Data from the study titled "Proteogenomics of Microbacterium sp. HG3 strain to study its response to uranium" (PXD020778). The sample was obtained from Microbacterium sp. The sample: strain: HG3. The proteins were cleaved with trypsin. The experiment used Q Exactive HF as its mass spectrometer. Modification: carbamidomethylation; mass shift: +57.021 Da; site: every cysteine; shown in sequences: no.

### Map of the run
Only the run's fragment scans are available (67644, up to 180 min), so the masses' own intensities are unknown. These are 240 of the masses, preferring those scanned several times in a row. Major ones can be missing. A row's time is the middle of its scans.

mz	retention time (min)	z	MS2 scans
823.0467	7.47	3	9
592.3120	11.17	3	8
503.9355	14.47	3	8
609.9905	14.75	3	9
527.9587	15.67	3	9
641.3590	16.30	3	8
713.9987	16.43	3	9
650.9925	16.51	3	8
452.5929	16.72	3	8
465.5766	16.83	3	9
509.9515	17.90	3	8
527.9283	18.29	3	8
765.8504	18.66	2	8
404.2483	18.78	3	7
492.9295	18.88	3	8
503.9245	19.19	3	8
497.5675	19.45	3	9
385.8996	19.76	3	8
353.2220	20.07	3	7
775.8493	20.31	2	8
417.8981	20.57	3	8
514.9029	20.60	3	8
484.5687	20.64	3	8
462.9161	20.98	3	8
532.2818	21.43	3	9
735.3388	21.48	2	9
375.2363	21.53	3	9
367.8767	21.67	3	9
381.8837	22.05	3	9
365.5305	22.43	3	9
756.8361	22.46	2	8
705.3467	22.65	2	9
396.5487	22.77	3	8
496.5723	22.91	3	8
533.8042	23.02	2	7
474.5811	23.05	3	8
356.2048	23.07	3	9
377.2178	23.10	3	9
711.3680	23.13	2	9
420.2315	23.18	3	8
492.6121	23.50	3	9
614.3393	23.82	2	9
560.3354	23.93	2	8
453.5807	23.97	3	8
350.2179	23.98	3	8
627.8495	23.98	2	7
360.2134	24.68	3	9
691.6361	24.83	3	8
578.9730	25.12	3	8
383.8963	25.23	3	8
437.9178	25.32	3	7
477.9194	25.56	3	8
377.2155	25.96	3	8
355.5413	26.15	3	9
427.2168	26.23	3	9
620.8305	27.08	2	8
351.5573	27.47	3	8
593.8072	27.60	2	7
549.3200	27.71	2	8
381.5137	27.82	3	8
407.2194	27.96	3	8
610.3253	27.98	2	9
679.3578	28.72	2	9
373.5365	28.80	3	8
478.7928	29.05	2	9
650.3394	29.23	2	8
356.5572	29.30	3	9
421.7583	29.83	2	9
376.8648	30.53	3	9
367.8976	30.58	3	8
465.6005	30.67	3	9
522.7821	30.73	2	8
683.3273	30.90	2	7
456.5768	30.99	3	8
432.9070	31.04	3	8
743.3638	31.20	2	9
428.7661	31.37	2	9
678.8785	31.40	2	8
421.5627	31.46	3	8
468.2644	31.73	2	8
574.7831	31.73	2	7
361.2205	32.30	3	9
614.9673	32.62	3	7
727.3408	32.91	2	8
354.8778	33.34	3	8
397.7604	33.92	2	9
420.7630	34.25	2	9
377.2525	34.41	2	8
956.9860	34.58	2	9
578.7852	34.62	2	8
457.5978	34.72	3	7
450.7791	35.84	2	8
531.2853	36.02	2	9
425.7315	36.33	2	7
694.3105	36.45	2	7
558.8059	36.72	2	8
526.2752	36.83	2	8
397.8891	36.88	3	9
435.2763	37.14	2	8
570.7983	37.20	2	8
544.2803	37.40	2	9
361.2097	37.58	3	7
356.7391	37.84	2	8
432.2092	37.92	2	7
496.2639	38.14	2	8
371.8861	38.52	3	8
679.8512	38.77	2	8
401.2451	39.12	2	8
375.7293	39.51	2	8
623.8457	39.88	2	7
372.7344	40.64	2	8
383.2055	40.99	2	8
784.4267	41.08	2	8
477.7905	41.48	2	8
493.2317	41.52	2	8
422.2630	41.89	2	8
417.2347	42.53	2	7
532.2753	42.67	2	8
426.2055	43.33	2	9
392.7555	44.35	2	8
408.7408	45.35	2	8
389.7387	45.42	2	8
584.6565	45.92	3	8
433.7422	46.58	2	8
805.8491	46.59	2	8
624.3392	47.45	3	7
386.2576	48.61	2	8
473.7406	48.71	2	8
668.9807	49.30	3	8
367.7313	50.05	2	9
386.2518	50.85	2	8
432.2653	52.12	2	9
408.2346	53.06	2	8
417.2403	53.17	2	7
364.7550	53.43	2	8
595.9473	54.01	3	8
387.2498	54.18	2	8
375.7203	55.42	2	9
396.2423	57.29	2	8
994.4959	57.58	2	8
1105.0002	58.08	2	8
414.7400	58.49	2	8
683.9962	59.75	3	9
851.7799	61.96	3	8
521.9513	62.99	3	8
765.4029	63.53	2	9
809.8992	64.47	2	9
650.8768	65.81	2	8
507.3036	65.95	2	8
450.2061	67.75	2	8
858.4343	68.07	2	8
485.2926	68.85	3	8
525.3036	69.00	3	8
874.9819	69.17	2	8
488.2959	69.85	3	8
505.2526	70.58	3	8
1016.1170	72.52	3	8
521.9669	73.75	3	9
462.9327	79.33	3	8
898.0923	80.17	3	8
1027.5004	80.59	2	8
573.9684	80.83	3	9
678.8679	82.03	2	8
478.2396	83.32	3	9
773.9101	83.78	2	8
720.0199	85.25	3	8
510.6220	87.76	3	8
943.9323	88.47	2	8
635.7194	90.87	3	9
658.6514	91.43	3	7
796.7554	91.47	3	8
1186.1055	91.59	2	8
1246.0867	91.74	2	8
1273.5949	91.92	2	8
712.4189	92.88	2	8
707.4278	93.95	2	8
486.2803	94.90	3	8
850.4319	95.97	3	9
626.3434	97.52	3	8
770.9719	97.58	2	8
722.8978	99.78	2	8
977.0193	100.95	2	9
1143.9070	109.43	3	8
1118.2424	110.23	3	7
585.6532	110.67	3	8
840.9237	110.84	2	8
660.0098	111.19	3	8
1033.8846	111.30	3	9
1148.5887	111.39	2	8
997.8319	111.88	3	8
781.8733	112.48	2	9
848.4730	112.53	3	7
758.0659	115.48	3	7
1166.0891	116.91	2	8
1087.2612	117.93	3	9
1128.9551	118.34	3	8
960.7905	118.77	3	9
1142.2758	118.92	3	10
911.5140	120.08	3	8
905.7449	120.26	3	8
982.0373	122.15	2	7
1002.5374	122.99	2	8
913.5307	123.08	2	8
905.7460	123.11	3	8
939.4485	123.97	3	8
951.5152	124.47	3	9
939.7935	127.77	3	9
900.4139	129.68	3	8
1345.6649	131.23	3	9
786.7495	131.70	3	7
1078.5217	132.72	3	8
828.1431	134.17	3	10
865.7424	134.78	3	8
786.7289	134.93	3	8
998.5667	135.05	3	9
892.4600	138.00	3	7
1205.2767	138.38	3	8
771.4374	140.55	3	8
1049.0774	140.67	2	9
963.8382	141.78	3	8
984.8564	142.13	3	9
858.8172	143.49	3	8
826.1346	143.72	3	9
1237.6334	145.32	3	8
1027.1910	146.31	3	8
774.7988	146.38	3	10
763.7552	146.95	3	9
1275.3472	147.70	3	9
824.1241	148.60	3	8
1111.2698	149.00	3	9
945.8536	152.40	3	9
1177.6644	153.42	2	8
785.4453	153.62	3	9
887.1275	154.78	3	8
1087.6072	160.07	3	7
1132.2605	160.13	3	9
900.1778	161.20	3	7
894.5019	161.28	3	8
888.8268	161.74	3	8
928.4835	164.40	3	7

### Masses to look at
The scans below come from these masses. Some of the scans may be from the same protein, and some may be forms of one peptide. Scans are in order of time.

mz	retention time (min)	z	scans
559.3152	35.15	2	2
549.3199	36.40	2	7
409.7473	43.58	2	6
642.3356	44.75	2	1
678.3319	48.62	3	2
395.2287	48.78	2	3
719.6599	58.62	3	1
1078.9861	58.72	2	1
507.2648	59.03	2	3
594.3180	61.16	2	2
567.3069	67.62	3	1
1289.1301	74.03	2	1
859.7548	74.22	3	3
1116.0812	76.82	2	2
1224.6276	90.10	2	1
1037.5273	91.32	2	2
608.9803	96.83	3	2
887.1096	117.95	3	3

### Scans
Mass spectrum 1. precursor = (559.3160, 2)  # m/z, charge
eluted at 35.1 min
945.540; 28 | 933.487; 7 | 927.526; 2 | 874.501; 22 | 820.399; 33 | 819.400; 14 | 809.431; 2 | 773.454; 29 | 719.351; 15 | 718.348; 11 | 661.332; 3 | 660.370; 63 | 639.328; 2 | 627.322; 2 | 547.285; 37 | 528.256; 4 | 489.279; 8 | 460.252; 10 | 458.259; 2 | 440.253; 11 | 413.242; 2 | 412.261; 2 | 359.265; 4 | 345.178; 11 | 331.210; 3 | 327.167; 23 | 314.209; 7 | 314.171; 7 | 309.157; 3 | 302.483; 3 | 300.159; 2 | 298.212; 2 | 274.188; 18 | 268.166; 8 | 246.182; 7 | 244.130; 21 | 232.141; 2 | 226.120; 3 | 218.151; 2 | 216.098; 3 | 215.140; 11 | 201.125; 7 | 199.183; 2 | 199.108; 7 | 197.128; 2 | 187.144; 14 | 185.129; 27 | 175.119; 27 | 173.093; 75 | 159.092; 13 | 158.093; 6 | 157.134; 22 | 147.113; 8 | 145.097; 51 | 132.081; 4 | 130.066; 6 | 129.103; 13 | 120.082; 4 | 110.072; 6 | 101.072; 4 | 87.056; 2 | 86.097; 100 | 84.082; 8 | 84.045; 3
Peak assignments: y1 (175.119) | y2 (274.188) | y4 (460.252) | y5 (547.285) | y6 (660.370) | y7 (773.454) | y8 (874.501) | y9 (945.540) | b2 (173.093) | b3 (244.130) | b4 (345.178) | b5 (458.259) | y1-17 (158.093) | y9-18 (927.526) | b3-18 (226.120) | b4-18 (327.167) | b5-18 (440.253) | a2 (145.097) | internal TI-28 (187.144) | internal TI-18 (197.128) | internal IS (201.125) | internal TI (215.140) | internal IIS (314.209) | Imm-E-18 (84.045) | Imm-L/I (86.097)
Proposed sequence: TAATIISGEVR (0.99)
Likely also present: ALITGGDSGIGR, 2+, precursor 558.80. Ions: b2 (185.129) | y2 (232.141) | b3 (298.212) | y5 (489.279) | y7 (661.332) | y8 (718.348) | y9 (819.400)

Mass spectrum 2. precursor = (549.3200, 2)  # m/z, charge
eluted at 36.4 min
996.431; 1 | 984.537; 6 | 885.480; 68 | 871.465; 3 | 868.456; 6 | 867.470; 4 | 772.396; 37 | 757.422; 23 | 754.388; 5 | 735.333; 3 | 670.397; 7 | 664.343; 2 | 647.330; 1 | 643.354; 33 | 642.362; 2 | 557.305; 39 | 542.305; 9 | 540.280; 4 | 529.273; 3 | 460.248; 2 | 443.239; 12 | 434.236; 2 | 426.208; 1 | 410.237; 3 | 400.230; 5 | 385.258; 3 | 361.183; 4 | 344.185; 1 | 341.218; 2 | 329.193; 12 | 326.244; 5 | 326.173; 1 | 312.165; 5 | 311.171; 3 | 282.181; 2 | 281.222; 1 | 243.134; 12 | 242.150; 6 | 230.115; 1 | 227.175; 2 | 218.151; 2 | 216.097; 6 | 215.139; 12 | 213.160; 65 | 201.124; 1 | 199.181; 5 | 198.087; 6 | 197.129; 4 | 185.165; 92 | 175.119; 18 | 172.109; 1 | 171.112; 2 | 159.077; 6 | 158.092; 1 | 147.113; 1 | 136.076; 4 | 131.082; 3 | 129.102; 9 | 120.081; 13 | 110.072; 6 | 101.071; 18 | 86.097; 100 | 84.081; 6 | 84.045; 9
Peak assignments: y1 (175.119) | y3 (329.193) | y4 (443.239) | y5 (542.305) | y6 (643.354) | y7 (772.396) | y8 (885.480) | b2 (213.160) | b3 (326.244) | y1-17 (158.092) | y3-17 (312.165) | y4-17 (426.208) | y7-18 (754.388) | y8-18 (867.470) | y8-17 (868.456) | y8-18^2+ (434.236) | a2 (185.165) | internal TV (201.124) | internal IE-28 (215.139) | internal IE (243.134) | internal VNP (311.171) | internal IET-18 (326.173) | internal IET (344.185) | Imm-E-18 (84.045) | Imm-L/I (86.097)
Proposed sequence: IVIETVNPGR (0.99)
Likely also present: VLQSLPVGER, 2+, precursor 549.32. Ions: b3 (341.218) | y3 (361.183) | y5 (557.305) | y7 (757.422)

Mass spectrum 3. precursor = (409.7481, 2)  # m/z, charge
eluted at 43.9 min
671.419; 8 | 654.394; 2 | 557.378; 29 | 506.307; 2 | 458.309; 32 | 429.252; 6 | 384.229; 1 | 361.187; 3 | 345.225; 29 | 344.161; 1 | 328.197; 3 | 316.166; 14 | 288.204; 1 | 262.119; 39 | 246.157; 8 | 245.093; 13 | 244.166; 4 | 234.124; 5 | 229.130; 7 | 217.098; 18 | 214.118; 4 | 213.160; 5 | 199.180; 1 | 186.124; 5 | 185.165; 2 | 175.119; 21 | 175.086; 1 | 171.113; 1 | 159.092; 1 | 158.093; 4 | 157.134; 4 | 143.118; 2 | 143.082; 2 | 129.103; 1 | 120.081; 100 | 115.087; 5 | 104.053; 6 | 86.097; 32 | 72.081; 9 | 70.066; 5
Peak assignments: y1 (175.119) | y2 (246.157) | y3 (345.225) | y4 (458.309) | y5 (557.378) | y6 (671.419) | b2 (262.119) | b3 (361.187) | y1-17 (158.093) | y2-17 (229.130) | y3-17 (328.197) | y6-17 (654.394) | b2-17 (245.093) | b3-17 (344.161) | a2 (234.124) | internal VA-28 (143.118) | internal VA (171.113) | internal VL-28 (185.165) | internal NV-28 (186.124) | internal VL (213.160) | internal NV (214.118) | Imm-V (72.081) | Imm-L/I (86.097) | Imm-F (120.081)
Proposed sequence: FNVLVAR (0.99)
Protein: Leucine--tRNA ligase (leuS, A0A4Y4B777, Microbacterium maritypicum)

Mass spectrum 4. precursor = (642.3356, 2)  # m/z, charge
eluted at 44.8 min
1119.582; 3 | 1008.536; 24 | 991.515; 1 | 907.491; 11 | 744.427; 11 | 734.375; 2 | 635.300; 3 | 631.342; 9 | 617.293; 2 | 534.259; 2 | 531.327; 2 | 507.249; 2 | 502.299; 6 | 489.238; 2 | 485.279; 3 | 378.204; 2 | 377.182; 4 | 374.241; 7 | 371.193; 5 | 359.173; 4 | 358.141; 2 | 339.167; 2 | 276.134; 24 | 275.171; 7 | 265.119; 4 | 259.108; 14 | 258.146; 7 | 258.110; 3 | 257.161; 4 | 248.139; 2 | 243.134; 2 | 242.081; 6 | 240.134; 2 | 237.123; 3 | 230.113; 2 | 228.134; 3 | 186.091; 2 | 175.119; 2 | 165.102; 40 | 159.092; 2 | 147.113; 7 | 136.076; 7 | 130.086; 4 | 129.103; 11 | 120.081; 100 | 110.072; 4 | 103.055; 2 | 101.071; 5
Peak assignments: y1 (147.113) | y2 (275.171) | y3 (374.241) | y4 (502.299) | y5 (631.342) | y6 (744.427) | y7 (907.491) | y8 (1008.536) | b2 (276.134) | b3 (377.182) | y1-18 (129.103) | y1-17 (130.086) | y2-18 (257.161) | y2-17 (258.146) | y8-17 (991.515) | b2-17 (259.108) | b3-18 (359.173) | a2 (248.139) | internal QV (228.134) | internal QT (230.113) | internal TY-28 (237.123) | internal LE (243.134) | internal EQ (258.110) | internal TY (265.119) | internal LEQ (371.193) | internal TYL (378.204) | internal TYLE (507.249) | internal YLEQ (534.259) | Imm-Q (101.071) | Imm-F (120.081) | Imm-Y (136.076)
Proposed sequence: FQTYLEQVQK (0.99)
Protein: Leucine--tRNA ligase (leuS, A0A4Y4B777, Microbacterium maritypicum)

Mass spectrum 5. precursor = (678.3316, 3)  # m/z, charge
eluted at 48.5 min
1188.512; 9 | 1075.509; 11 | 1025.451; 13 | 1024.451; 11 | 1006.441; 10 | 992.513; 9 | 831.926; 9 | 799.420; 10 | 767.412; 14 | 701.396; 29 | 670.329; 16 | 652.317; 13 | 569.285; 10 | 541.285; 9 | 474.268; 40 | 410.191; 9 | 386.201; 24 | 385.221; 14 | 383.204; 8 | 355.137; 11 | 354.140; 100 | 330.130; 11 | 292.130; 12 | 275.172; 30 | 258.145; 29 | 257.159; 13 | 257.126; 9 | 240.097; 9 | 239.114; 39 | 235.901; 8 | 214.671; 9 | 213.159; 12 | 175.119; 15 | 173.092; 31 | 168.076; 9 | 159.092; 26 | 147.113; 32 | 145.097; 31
Peak assignments: y1 (147.113) | y2 (275.172) | y4 (474.268) | y6 (701.396) | y8 (992.513) | b3 (257.126) | y2-18 (257.159) | y2-17 (258.145) | y3-18 (385.221) | y3-17 (386.201) | b2-18 (168.076) | b3-18 (239.114) | b3-17 (240.097) | b4-18 (354.140) | b9-17 (1024.451) | internal YQ (292.130) | internal PRE (383.204) | internal PREW (569.285) | internal PREWT (670.329) | Imm-W (159.092) | b9-17 M+1 (1025.451)
Proposed sequence: QGADPREWTYQNIAQQK (0.90)
Protein: Leucine--tRNA ligase (leuS, A0A4Y4B777, Microbacterium maritypicum)

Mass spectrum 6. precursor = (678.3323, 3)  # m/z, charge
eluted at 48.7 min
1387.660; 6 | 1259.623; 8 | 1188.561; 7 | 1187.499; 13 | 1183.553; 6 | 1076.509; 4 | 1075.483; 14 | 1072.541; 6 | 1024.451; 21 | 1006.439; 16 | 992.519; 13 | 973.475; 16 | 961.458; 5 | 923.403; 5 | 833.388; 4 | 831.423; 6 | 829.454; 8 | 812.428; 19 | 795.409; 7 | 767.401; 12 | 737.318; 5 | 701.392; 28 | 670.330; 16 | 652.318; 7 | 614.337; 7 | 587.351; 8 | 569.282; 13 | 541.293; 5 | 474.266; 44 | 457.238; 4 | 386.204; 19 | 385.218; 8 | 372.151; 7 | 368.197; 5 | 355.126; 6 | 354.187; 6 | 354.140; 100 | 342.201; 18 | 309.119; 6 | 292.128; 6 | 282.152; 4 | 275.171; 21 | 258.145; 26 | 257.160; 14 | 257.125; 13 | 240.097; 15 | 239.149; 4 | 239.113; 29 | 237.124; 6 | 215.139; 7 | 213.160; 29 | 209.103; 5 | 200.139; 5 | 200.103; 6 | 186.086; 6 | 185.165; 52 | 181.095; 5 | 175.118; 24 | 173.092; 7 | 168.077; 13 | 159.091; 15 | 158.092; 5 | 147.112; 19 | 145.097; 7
Same precursor as scan 5 and at about the same time. The peaks in common include that scan's b3, y1, y2, y4, y6 and y8.
Peak assignments: y1 (147.112) | y2 (275.171) | y4 (474.266) | y5 (587.351) | y6 (701.392) | y7 (829.454) | y8 (992.519) | y13^2+ (831.423) | b2 (186.086) | b3 (257.125) | b4 (372.151) | y2-18 (257.160) | y2-17 (258.145) | y3-18 (385.218) | y3-17 (386.204) | y4-17 (457.238) | y7-17 (812.428) | b2-18 (168.077) | b3-18 (239.113) | b3-17 (240.097) | b4-18 (354.140) | b4-17 (355.126) | b7-17 (737.318) | b8-17 (923.403) | b9-17 (1024.451) | b10-17 (1187.499) | a2 (158.092) | internal AQ (200.103) | internal YQ (292.128) | internal PREW (569.282) | internal PREWT (670.330) | internal PREWTY (833.388) | Imm-W (159.091)
Proposed sequence: QGADPREWTYQNIAQQK (0.99)
Protein: Leucine--tRNA ligase (leuS, A0A4Y4B777, Microbacterium maritypicum)

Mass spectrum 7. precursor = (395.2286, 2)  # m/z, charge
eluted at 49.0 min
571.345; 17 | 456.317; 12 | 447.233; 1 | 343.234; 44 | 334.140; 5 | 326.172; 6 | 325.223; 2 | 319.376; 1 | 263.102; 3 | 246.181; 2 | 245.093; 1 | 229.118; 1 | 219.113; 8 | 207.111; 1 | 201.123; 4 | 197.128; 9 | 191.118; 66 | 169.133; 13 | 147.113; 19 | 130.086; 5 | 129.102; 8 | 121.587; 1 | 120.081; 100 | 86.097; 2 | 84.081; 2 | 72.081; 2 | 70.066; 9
Peak assignments: y1 (147.113) | y2 (246.181) | y3 (343.234) | y4 (456.317) | y5 (571.345) | b2 (219.113) | b3 (334.140) | y1-18 (129.102) | y1-17 (130.086) | y3-18 (325.223) | a2 (191.118) | internal PV-28 (169.133) | internal PV (197.128) | internal DL-28 (201.123) | internal DL (229.118) | internal FD (263.102) | internal DLP (326.172) | Imm-P (70.066) | Imm-V (72.081) | Imm-K-17 (84.081) | Imm-L/I (86.097) | Imm-F (120.081)
Proposed sequence: AFDLPVK (0.99)
Protein: Leucine--tRNA ligase (leuS, A0A4Y4B777, Microbacterium maritypicum)

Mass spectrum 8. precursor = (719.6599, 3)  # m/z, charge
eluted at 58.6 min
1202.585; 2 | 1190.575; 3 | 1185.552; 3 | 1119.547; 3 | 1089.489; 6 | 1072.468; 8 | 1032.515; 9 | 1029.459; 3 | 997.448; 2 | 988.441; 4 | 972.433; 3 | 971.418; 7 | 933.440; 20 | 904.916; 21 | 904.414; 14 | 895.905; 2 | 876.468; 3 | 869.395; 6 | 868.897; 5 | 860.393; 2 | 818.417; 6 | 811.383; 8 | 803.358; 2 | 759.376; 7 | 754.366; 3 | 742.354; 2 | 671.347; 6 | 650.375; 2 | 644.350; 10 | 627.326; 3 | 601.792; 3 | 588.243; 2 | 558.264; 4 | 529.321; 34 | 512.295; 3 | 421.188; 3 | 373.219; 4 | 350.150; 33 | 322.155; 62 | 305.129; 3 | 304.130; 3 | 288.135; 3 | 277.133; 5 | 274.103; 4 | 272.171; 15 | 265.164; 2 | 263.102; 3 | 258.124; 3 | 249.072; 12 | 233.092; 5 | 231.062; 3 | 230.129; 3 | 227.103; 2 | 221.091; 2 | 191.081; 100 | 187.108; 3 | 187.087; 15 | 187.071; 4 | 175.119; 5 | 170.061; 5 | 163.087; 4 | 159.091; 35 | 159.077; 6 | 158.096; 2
Peak assignments: y1 (175.119) | y2 (272.171) | y4 (529.321) | y4^2+ (265.164) | y5 (644.350) | y6 (759.376) | y9 (988.441) | y10 (1089.489) | y11 (1202.585) | y11^2+ (601.792) | y14^2+ (754.366) | y15^2+ (811.383) | y16^2+ (868.897) | y17^2+ (904.414) | y18^2+ (997.448) | b2 (350.150) | b3 (421.188) | y4-17 (512.295) | y5-17 (627.326) | y6-17 (742.354) | y9-17 (971.418) | y10-17 (1072.468) | y11-17 (1185.552) | y16-17^2+ (860.393) | y17-17^2+ (895.905) | a2 (322.155) | internal GT (159.077) | internal AD (187.071) | internal WA-28 (230.129) | internal DD (231.062) | internal WA (258.124) | Imm-W (159.091) | y16^2+ M+1 (869.395) | y17^2+ M+1 (904.916)
Proposed sequence: YWADNGTFLTGGDDDTRPR (0.99)
Protein: Leucine--tRNA ligase (leuS, A0A4Y4B777, Microbacterium maritypicum)

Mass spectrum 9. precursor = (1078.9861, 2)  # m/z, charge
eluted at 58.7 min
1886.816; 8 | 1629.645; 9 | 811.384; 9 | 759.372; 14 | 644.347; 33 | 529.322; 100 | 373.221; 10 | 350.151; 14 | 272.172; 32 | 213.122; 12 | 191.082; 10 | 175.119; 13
The same neutral mass as scan 8, at another charge and at about the same time. Shared peaks include that scan's b2, y1, y2, y4, y5, y6 and y15^2+.
Peak assignments: y1 (175.119) | y2 (272.172) | y4 (529.322) | y5 (644.347) | y6 (759.372) | y15^2+ (811.384) | b2 (350.151)
Proposed sequence: YWADNGTFLTGGDDDTRPR (0.90)
Protein: Leucine--tRNA ligase (leuS, A0A4Y4B777, Microbacterium maritypicum)

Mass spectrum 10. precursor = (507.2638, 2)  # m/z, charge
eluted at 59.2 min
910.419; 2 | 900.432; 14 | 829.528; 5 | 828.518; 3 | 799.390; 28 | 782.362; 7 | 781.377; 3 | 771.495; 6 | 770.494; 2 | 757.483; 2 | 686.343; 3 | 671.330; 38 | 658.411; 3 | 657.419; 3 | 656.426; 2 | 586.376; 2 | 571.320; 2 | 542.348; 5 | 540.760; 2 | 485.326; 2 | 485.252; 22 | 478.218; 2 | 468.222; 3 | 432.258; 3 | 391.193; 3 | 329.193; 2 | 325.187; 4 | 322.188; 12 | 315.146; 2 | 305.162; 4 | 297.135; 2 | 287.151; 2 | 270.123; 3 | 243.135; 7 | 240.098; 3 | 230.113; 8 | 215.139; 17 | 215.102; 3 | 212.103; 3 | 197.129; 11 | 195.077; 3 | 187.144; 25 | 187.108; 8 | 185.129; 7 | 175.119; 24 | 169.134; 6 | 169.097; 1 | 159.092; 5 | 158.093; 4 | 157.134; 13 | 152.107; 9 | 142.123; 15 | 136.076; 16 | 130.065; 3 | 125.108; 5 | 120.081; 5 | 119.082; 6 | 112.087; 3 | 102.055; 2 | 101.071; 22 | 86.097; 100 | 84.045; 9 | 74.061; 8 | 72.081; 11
Peak assignments: y1 (175.119) | y2 (322.188) | y3 (485.252) | y4 (671.330) | y5 (799.390) | y6 (900.432) | b2 (215.139) | y1-17 (158.093) | y2-17 (305.162) | y3-17 (468.222) | y5-17 (782.362) | b2-18 (197.129) | b3-18 (325.187) | a2 (187.144) | internal TQ-18 (212.103) | internal TQ (230.113) | internal QW-28 (287.151) | internal QW (315.146) | Imm-T (74.061) | Imm-Q-17 (84.045) | Imm-L/I (86.097) | Imm-Q (101.071) | Imm-R-17 (112.087) | Imm-F (120.081) | Imm-Y (136.076) | Imm-W (159.092)
Proposed sequence: LTQWYFR (0.99)
Protein: Leucine--tRNA ligase (leuS, A0A4Y4B777, Microbacterium maritypicum)

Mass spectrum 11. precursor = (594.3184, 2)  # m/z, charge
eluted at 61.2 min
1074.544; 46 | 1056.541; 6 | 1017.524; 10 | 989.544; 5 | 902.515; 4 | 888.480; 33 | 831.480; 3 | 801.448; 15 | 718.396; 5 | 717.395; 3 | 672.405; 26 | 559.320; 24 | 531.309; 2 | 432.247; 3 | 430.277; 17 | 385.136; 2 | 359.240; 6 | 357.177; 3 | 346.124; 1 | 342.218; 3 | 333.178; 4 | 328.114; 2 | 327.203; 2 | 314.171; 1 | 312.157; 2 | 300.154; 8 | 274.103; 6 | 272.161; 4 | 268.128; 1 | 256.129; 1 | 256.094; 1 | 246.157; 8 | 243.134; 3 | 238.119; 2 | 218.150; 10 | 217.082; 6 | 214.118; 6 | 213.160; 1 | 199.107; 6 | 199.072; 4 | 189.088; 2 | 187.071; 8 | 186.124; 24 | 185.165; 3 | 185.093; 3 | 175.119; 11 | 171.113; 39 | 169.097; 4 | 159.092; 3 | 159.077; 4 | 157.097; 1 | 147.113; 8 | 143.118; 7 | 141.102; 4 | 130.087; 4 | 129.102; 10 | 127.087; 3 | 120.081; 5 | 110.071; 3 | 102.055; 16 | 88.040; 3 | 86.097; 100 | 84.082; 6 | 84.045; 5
Peak assignments: y1 (175.119) | y2 (246.157) | y3 (359.240) | y4 (430.277) | y5 (559.320) | y6 (672.405) | y7 (801.448) | y8 (888.480) | y9 (1017.524) | y10 (1074.544) | b2 (171.113) | b3 (300.154) | y3-17 (342.218) | y10-18 (1056.541) | a2 (143.118) | a3 (272.161) | internal GE-28 (159.077) | internal GE (187.071) | internal ES-28 (189.088) | internal ES-18 (199.072) | internal ES (217.082) | internal EL (243.134) | internal GES-18 (256.094) | internal GES (274.103) | internal LEA (314.171) | internal ESE-18 (328.114) | internal ESE (346.124) | Imm-E-18 (84.045) | Imm-L/I (86.097) | Imm-E (102.055)
Proposed sequence: IGESELEALAR (0.99)
Protein: Leucine--tRNA ligase (leuS, A0A4Y4B777, Microbacterium maritypicum)
Likely also present: TPSAIWVVDAK, 2+, precursor 593.83. Ions: y1 (147.113) | b2 (199.107) | y2 (218.150) | y3 (333.178) | b4 (357.177) | y4 (432.247) | y6 (717.395)

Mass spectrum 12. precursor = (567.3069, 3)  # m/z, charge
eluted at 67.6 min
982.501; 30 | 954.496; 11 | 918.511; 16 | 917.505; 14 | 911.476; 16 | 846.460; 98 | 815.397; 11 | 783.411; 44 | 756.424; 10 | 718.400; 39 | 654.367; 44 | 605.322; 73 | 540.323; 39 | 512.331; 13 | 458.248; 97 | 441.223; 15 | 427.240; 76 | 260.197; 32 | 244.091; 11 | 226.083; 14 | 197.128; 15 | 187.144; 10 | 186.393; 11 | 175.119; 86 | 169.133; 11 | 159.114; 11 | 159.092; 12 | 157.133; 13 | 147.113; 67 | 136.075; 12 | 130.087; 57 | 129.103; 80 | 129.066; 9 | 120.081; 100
Peak assignments: y1 (175.119) | y3 (458.248) | y4 (605.322) | y5 (718.400) | y7 (846.460) | y8 (917.505) | b4 (427.240) | b5 (540.323) | b6 (654.367) | b7 (783.411) | b9 (911.476) | b10 (982.501) | y3-17 (441.223) | a5 (512.331) | internal AG (129.066) | internal NE-18 (226.083) | internal NE (244.091) | Imm-F (120.081) | Imm-W (159.092)
Proposed sequence: RAAQLNEAGALFPWR (0.99)

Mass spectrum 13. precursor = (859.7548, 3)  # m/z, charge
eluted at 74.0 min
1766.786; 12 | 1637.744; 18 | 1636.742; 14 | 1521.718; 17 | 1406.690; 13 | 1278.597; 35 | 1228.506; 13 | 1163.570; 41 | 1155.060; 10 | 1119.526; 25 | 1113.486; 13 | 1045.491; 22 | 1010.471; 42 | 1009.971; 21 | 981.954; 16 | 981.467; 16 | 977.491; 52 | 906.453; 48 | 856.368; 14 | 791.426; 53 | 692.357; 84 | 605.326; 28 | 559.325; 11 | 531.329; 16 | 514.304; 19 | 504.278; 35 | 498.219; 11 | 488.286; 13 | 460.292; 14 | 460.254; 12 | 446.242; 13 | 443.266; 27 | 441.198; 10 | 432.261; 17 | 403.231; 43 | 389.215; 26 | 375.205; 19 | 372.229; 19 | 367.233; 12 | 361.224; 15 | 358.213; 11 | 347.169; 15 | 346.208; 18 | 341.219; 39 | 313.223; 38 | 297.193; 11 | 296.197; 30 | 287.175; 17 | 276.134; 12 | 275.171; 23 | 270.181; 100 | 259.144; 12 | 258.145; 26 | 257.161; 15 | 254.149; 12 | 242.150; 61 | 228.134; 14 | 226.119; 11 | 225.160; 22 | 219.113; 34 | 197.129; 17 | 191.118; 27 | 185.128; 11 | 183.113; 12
Peak assignments: y2 (275.171) | y3 (346.208) | y4 (403.231) | y5 (504.278) | y6 (605.326) | y7 (692.357) | y8 (791.426) | y9 (906.453) | y10 (977.491) | y11 (1163.570) | y12 (1278.597) | y13 (1406.690) | y14 (1521.718) | y15 (1636.742) | y18^2+ (981.467) | y19^2+ (1009.971) | y20^2+ (1045.491) | b3 (270.181) | b4 (341.219) | b5 (488.286) | b6 (559.325) | y2-18 (257.161) | y2-17 (258.145) | a4 (313.223) | a5 (460.292) | a6 (531.329) | internal LA (185.128) | internal AF-28 (191.118) | internal PV (197.129) | internal AF (219.113) | internal AGP (226.119) | internal GLA (242.150) | internal GPV (254.149) | internal FAG (276.134) | internal AFAG (347.169) | internal GLAF (389.215) | internal PVED (441.198) | y19^2+ M+1 (1010.471) | y15 M+1 (1637.744)
Proposed sequence: VGLAFAGPVEDDKDWADVSTTGAQK (0.99)
Protein: Leucine--tRNA ligase (leuS, A0A4Y4B777, Microbacterium maritypicum)

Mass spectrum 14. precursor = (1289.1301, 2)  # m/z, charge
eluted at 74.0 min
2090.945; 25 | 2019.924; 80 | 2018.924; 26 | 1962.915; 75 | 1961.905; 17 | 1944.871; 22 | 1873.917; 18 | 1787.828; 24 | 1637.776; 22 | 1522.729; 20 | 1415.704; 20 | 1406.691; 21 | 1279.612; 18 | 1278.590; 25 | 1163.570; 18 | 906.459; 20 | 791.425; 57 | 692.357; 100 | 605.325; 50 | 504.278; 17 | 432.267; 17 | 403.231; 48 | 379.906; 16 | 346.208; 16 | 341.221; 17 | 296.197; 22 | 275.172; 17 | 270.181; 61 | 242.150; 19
Same neutral mass as scan 13, in a different charge state and at about the same time. The peaks in common include scan 13's y5, y6, y7, y8, y9, y11, y12 and y13.
Peak assignments: y2 (275.172) | y3 (346.208) | y4 (403.231) | y5 (504.278) | y6 (605.325) | y7 (692.357) | y8 (791.425) | y9 (906.459) | y11 (1163.570) | y12 (1278.590) | y13 (1406.691) | y18 (1961.905) | y19 (2018.924) | b3 (270.181) | b4 (341.221) | y18-17 (1944.871) | internal GLA (242.150)
Proposed sequence: VGLAFAGPVEDDKDWADVSTTGAQK (0.99)
Protein: Leucine--tRNA ligase (leuS, A0A4Y4B777, Microbacterium maritypicum)

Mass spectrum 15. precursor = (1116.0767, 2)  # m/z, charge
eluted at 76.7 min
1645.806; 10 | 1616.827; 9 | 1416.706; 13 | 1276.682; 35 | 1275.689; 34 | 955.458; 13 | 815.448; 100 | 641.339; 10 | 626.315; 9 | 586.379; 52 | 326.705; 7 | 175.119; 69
Peak assignments: y1 (175.119) | y5 (586.379) | y8 (815.448) | y12 (1275.689) | b7-18 (626.315) | y12 M+1 (1276.682)
Proposed sequence: IAGEVSSPVDVVFDGGDAALRR at M+1 (0.60)
Protein: Leucine--tRNA ligase (leuS, A0A4Y4B777, Microbacterium maritypicum), if the peptide is right

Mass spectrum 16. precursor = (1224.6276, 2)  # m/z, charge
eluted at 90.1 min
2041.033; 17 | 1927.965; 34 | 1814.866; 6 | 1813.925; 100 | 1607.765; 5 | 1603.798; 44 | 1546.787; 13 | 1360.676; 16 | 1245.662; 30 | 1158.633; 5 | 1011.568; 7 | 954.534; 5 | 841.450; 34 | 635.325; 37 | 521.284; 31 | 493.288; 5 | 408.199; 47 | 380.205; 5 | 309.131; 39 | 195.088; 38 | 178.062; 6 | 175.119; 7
Peak assignments: y1 (175.119) | y8 (841.450) | y9 (954.534) | y10 (1011.568) | y11 (1158.633) | y12 (1245.662) | y13 (1360.676) | y14 (1546.787) | y15 (1603.798) | y17 (1813.925) | y18 (1927.965) | y19 (2041.033) | b2 (195.088) | b3 (309.131) | b4 (408.199) | b5 (521.284) | b6 (635.325) | a4 (380.205) | a5 (493.288)
Proposed sequence: GHNVLNPIGWDSFGLPAENAAIR (0.99)
Protein: Leucine--tRNA ligase (leuS, A0A4Y4B777, Microbacterium maritypicum)

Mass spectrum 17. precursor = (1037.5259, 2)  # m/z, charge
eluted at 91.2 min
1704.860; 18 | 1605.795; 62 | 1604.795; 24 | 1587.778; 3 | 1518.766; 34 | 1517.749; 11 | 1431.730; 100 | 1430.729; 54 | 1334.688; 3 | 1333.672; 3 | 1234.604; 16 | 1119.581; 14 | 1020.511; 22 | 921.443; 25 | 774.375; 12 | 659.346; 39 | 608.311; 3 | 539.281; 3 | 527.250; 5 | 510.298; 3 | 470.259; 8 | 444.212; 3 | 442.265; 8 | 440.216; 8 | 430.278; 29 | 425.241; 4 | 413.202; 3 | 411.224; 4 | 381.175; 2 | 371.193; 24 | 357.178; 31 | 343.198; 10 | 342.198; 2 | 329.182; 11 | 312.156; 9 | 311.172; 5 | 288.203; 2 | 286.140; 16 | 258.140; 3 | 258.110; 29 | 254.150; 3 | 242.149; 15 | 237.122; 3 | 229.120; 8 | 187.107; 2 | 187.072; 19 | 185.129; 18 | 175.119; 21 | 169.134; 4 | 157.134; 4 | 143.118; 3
Peak assignments: y1 (175.119) | y2 (288.203) | y4 (430.278) | y7 (659.346) | y8 (774.375) | y9 (921.443) | y10 (1020.511) | y11 (1119.581) | y12 (1234.604) | y13 (1333.672) | y14 (1430.729) | y15 (1517.749) | y16 (1604.795) | b2 (185.129) | b3 (242.149) | b4 (371.193) | b5 (470.259) | y16-17 (1587.778) | b6-18 (539.281) | a2 (157.134) | a4 (343.198) | a5 (442.265) | internal GE (187.072) | internal VS (187.107) | internal EV (229.120) | internal AGE (258.110) | internal GEV (286.140) | internal PVD (312.156) | internal AGEV (357.178) | internal PVDV (411.224)
Proposed sequence: IAGEVSSPVDVVFDGGDAALR (0.99)
Protein: Leucine--tRNA ligase (leuS, A0A4Y4B777, Microbacterium maritypicum)

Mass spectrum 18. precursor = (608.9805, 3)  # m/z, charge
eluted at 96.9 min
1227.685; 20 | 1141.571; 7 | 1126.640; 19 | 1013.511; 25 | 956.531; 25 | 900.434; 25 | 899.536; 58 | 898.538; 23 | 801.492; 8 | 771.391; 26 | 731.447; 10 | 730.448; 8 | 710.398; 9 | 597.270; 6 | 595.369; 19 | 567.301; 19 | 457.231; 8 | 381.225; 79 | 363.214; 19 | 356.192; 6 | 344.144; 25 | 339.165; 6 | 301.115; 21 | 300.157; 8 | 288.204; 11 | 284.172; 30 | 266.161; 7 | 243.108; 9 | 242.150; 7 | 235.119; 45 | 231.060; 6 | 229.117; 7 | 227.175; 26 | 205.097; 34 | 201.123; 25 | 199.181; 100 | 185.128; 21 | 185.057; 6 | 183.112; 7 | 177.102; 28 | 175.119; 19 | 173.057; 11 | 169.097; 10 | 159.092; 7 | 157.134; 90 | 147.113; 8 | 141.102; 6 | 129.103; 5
Peak assignments: y1 (147.113) | y2 (284.172) | y3 (381.225) | y4 (567.301) | y6 (771.391) | y7 (900.434) | y8 (1013.511) | y9 (1141.571) | b2 (227.175) | b4 (457.231) | y1-18 (129.103) | y2-18 (266.161) | y3-18 (363.214) | a2 (199.181) | internal LEG (300.157) | internal LDD (344.144) | internal LNQ (356.192) | Imm-W (159.092)
Proposed sequence: LLDDLNQLEGFWPHK (0.99)
Protein: Leucine--tRNA ligase (leuS, A0A4Y4B777, Microbacterium maritypicum)
Likely also present: AIGDQLTAVFVDHGLLR, 3+, precursor 609.00. Ions: y1 (175.119) | b2 (185.128) | b3 (242.150) | y2 (288.204) | y5 (595.369) | y6 (710.398) | y8 (956.531) | y10 (1126.640) | y11 (1227.685)

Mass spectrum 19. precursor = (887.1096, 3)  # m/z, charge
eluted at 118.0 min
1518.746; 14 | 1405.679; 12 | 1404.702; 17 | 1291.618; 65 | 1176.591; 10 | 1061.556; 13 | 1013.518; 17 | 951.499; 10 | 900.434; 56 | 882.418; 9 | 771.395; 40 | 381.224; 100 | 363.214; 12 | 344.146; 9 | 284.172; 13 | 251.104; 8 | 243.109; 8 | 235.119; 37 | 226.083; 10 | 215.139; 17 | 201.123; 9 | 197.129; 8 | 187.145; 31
Against scan 18, the neutral mass is about 834.39 Da heavier. Recurring here: that scan's y2, y3, y6, y7 and y8. Moved by the same mass: that scan's b2 to 1061.556 (b9 here), b4 to 1291.618 (b11 here).
Peak assignments: y2 (284.172) | y3 (381.224) | y6 (771.395) | y7 (900.434) | y8 (1013.518) | b2 (215.139) | b9 (1061.556) | b10 (1176.591) | b11 (1291.618) | b12 (1404.702) | b13 (1518.746) | y3-18 (363.214) | y7-18 (882.418) | b2-18 (197.129) | a2 (187.145) | internal PH (235.119) | internal NQ (243.109) | internal LDD (344.146)
Proposed sequence: ITDYADRLLDDLNQLEGFWPHK (0.99)
Protein: Leucine--tRNA ligase (leuS, A0A4Y4B777, Microbacterium maritypicum)

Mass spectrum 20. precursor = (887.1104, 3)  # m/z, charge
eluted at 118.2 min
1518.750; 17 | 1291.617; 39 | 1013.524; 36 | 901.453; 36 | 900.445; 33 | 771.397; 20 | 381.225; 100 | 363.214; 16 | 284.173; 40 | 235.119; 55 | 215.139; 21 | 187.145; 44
Same precursor as scan 19 and at about the same time. Recurring here: scan 19's b2, b11, b13, y2, y3, y6, y7 and y8.
Peak assignments: y2 (284.173) | y3 (381.225) | y6 (771.397) | y7 (900.445) | y8 (1013.524) | b2 (215.139) | b11 (1291.617) | b13 (1518.750) | y3-18 (363.214) | a2 (187.145) | internal PH (235.119) | y7 M+1 (901.453)
Proposed sequence: ITDYADRLLDDLNQLEGFWPHK (0.90)
Protein: Leucine--tRNA ligase (leuS, A0A4Y4B777, Microbacterium maritypicum)

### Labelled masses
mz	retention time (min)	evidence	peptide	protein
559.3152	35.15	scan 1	TAATIISGEVR	-
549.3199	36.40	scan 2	IVIETVNPGR	-
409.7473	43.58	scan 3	FNVLVAR	leuS
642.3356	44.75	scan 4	FQTYLEQVQK	leuS
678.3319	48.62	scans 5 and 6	QGADPREWTYQNIAQQK	leuS
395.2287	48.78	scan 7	AFDLPVK	leuS
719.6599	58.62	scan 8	YWADNGTFLTGGDDDTRPR	leuS
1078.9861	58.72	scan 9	YWADNGTFLTGGDDDTRPR	leuS
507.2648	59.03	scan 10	LTQWYFR	leuS
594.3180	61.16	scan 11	IGESELEALAR	leuS
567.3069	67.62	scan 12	RAAQLNEAGALFPWR	-
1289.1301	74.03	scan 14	VGLAFAGPVEDDKDWADVSTTGAQK	leuS
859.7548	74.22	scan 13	VGLAFAGPVEDDKDWADVSTTGAQK	leuS
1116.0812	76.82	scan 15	IAGEVSSPVDVVFDGGDAALRR at M+1 (uncertain)	leuS, if the peptide is right
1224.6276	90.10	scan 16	GHNVLNPIGWDSFGLPAENAAIR	leuS
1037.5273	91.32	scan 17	IAGEVSSPVDVVFDGGDAALR	leuS
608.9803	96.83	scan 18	LLDDLNQLEGFWPHK	leuS
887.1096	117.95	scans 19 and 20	ITDYADRLLDDLNQLEGFWPHK	leuS

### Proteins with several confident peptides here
- Scans 3, 4, 5, 6, 7, 8, 9, 10, 11, 13, 14, 16, 17, 18, 19 and 20: 12 peptides of Leucine--tRNA ligase (leuS, A0A4Y4B777, Microbacterium maritypicum). These scans cover residues 32-50, 86-125, 204-232, 300-309, 373-379, 652-676, 684-704, 723-729 and 822-832 of its 863 residues. Scan 15 may belong here too.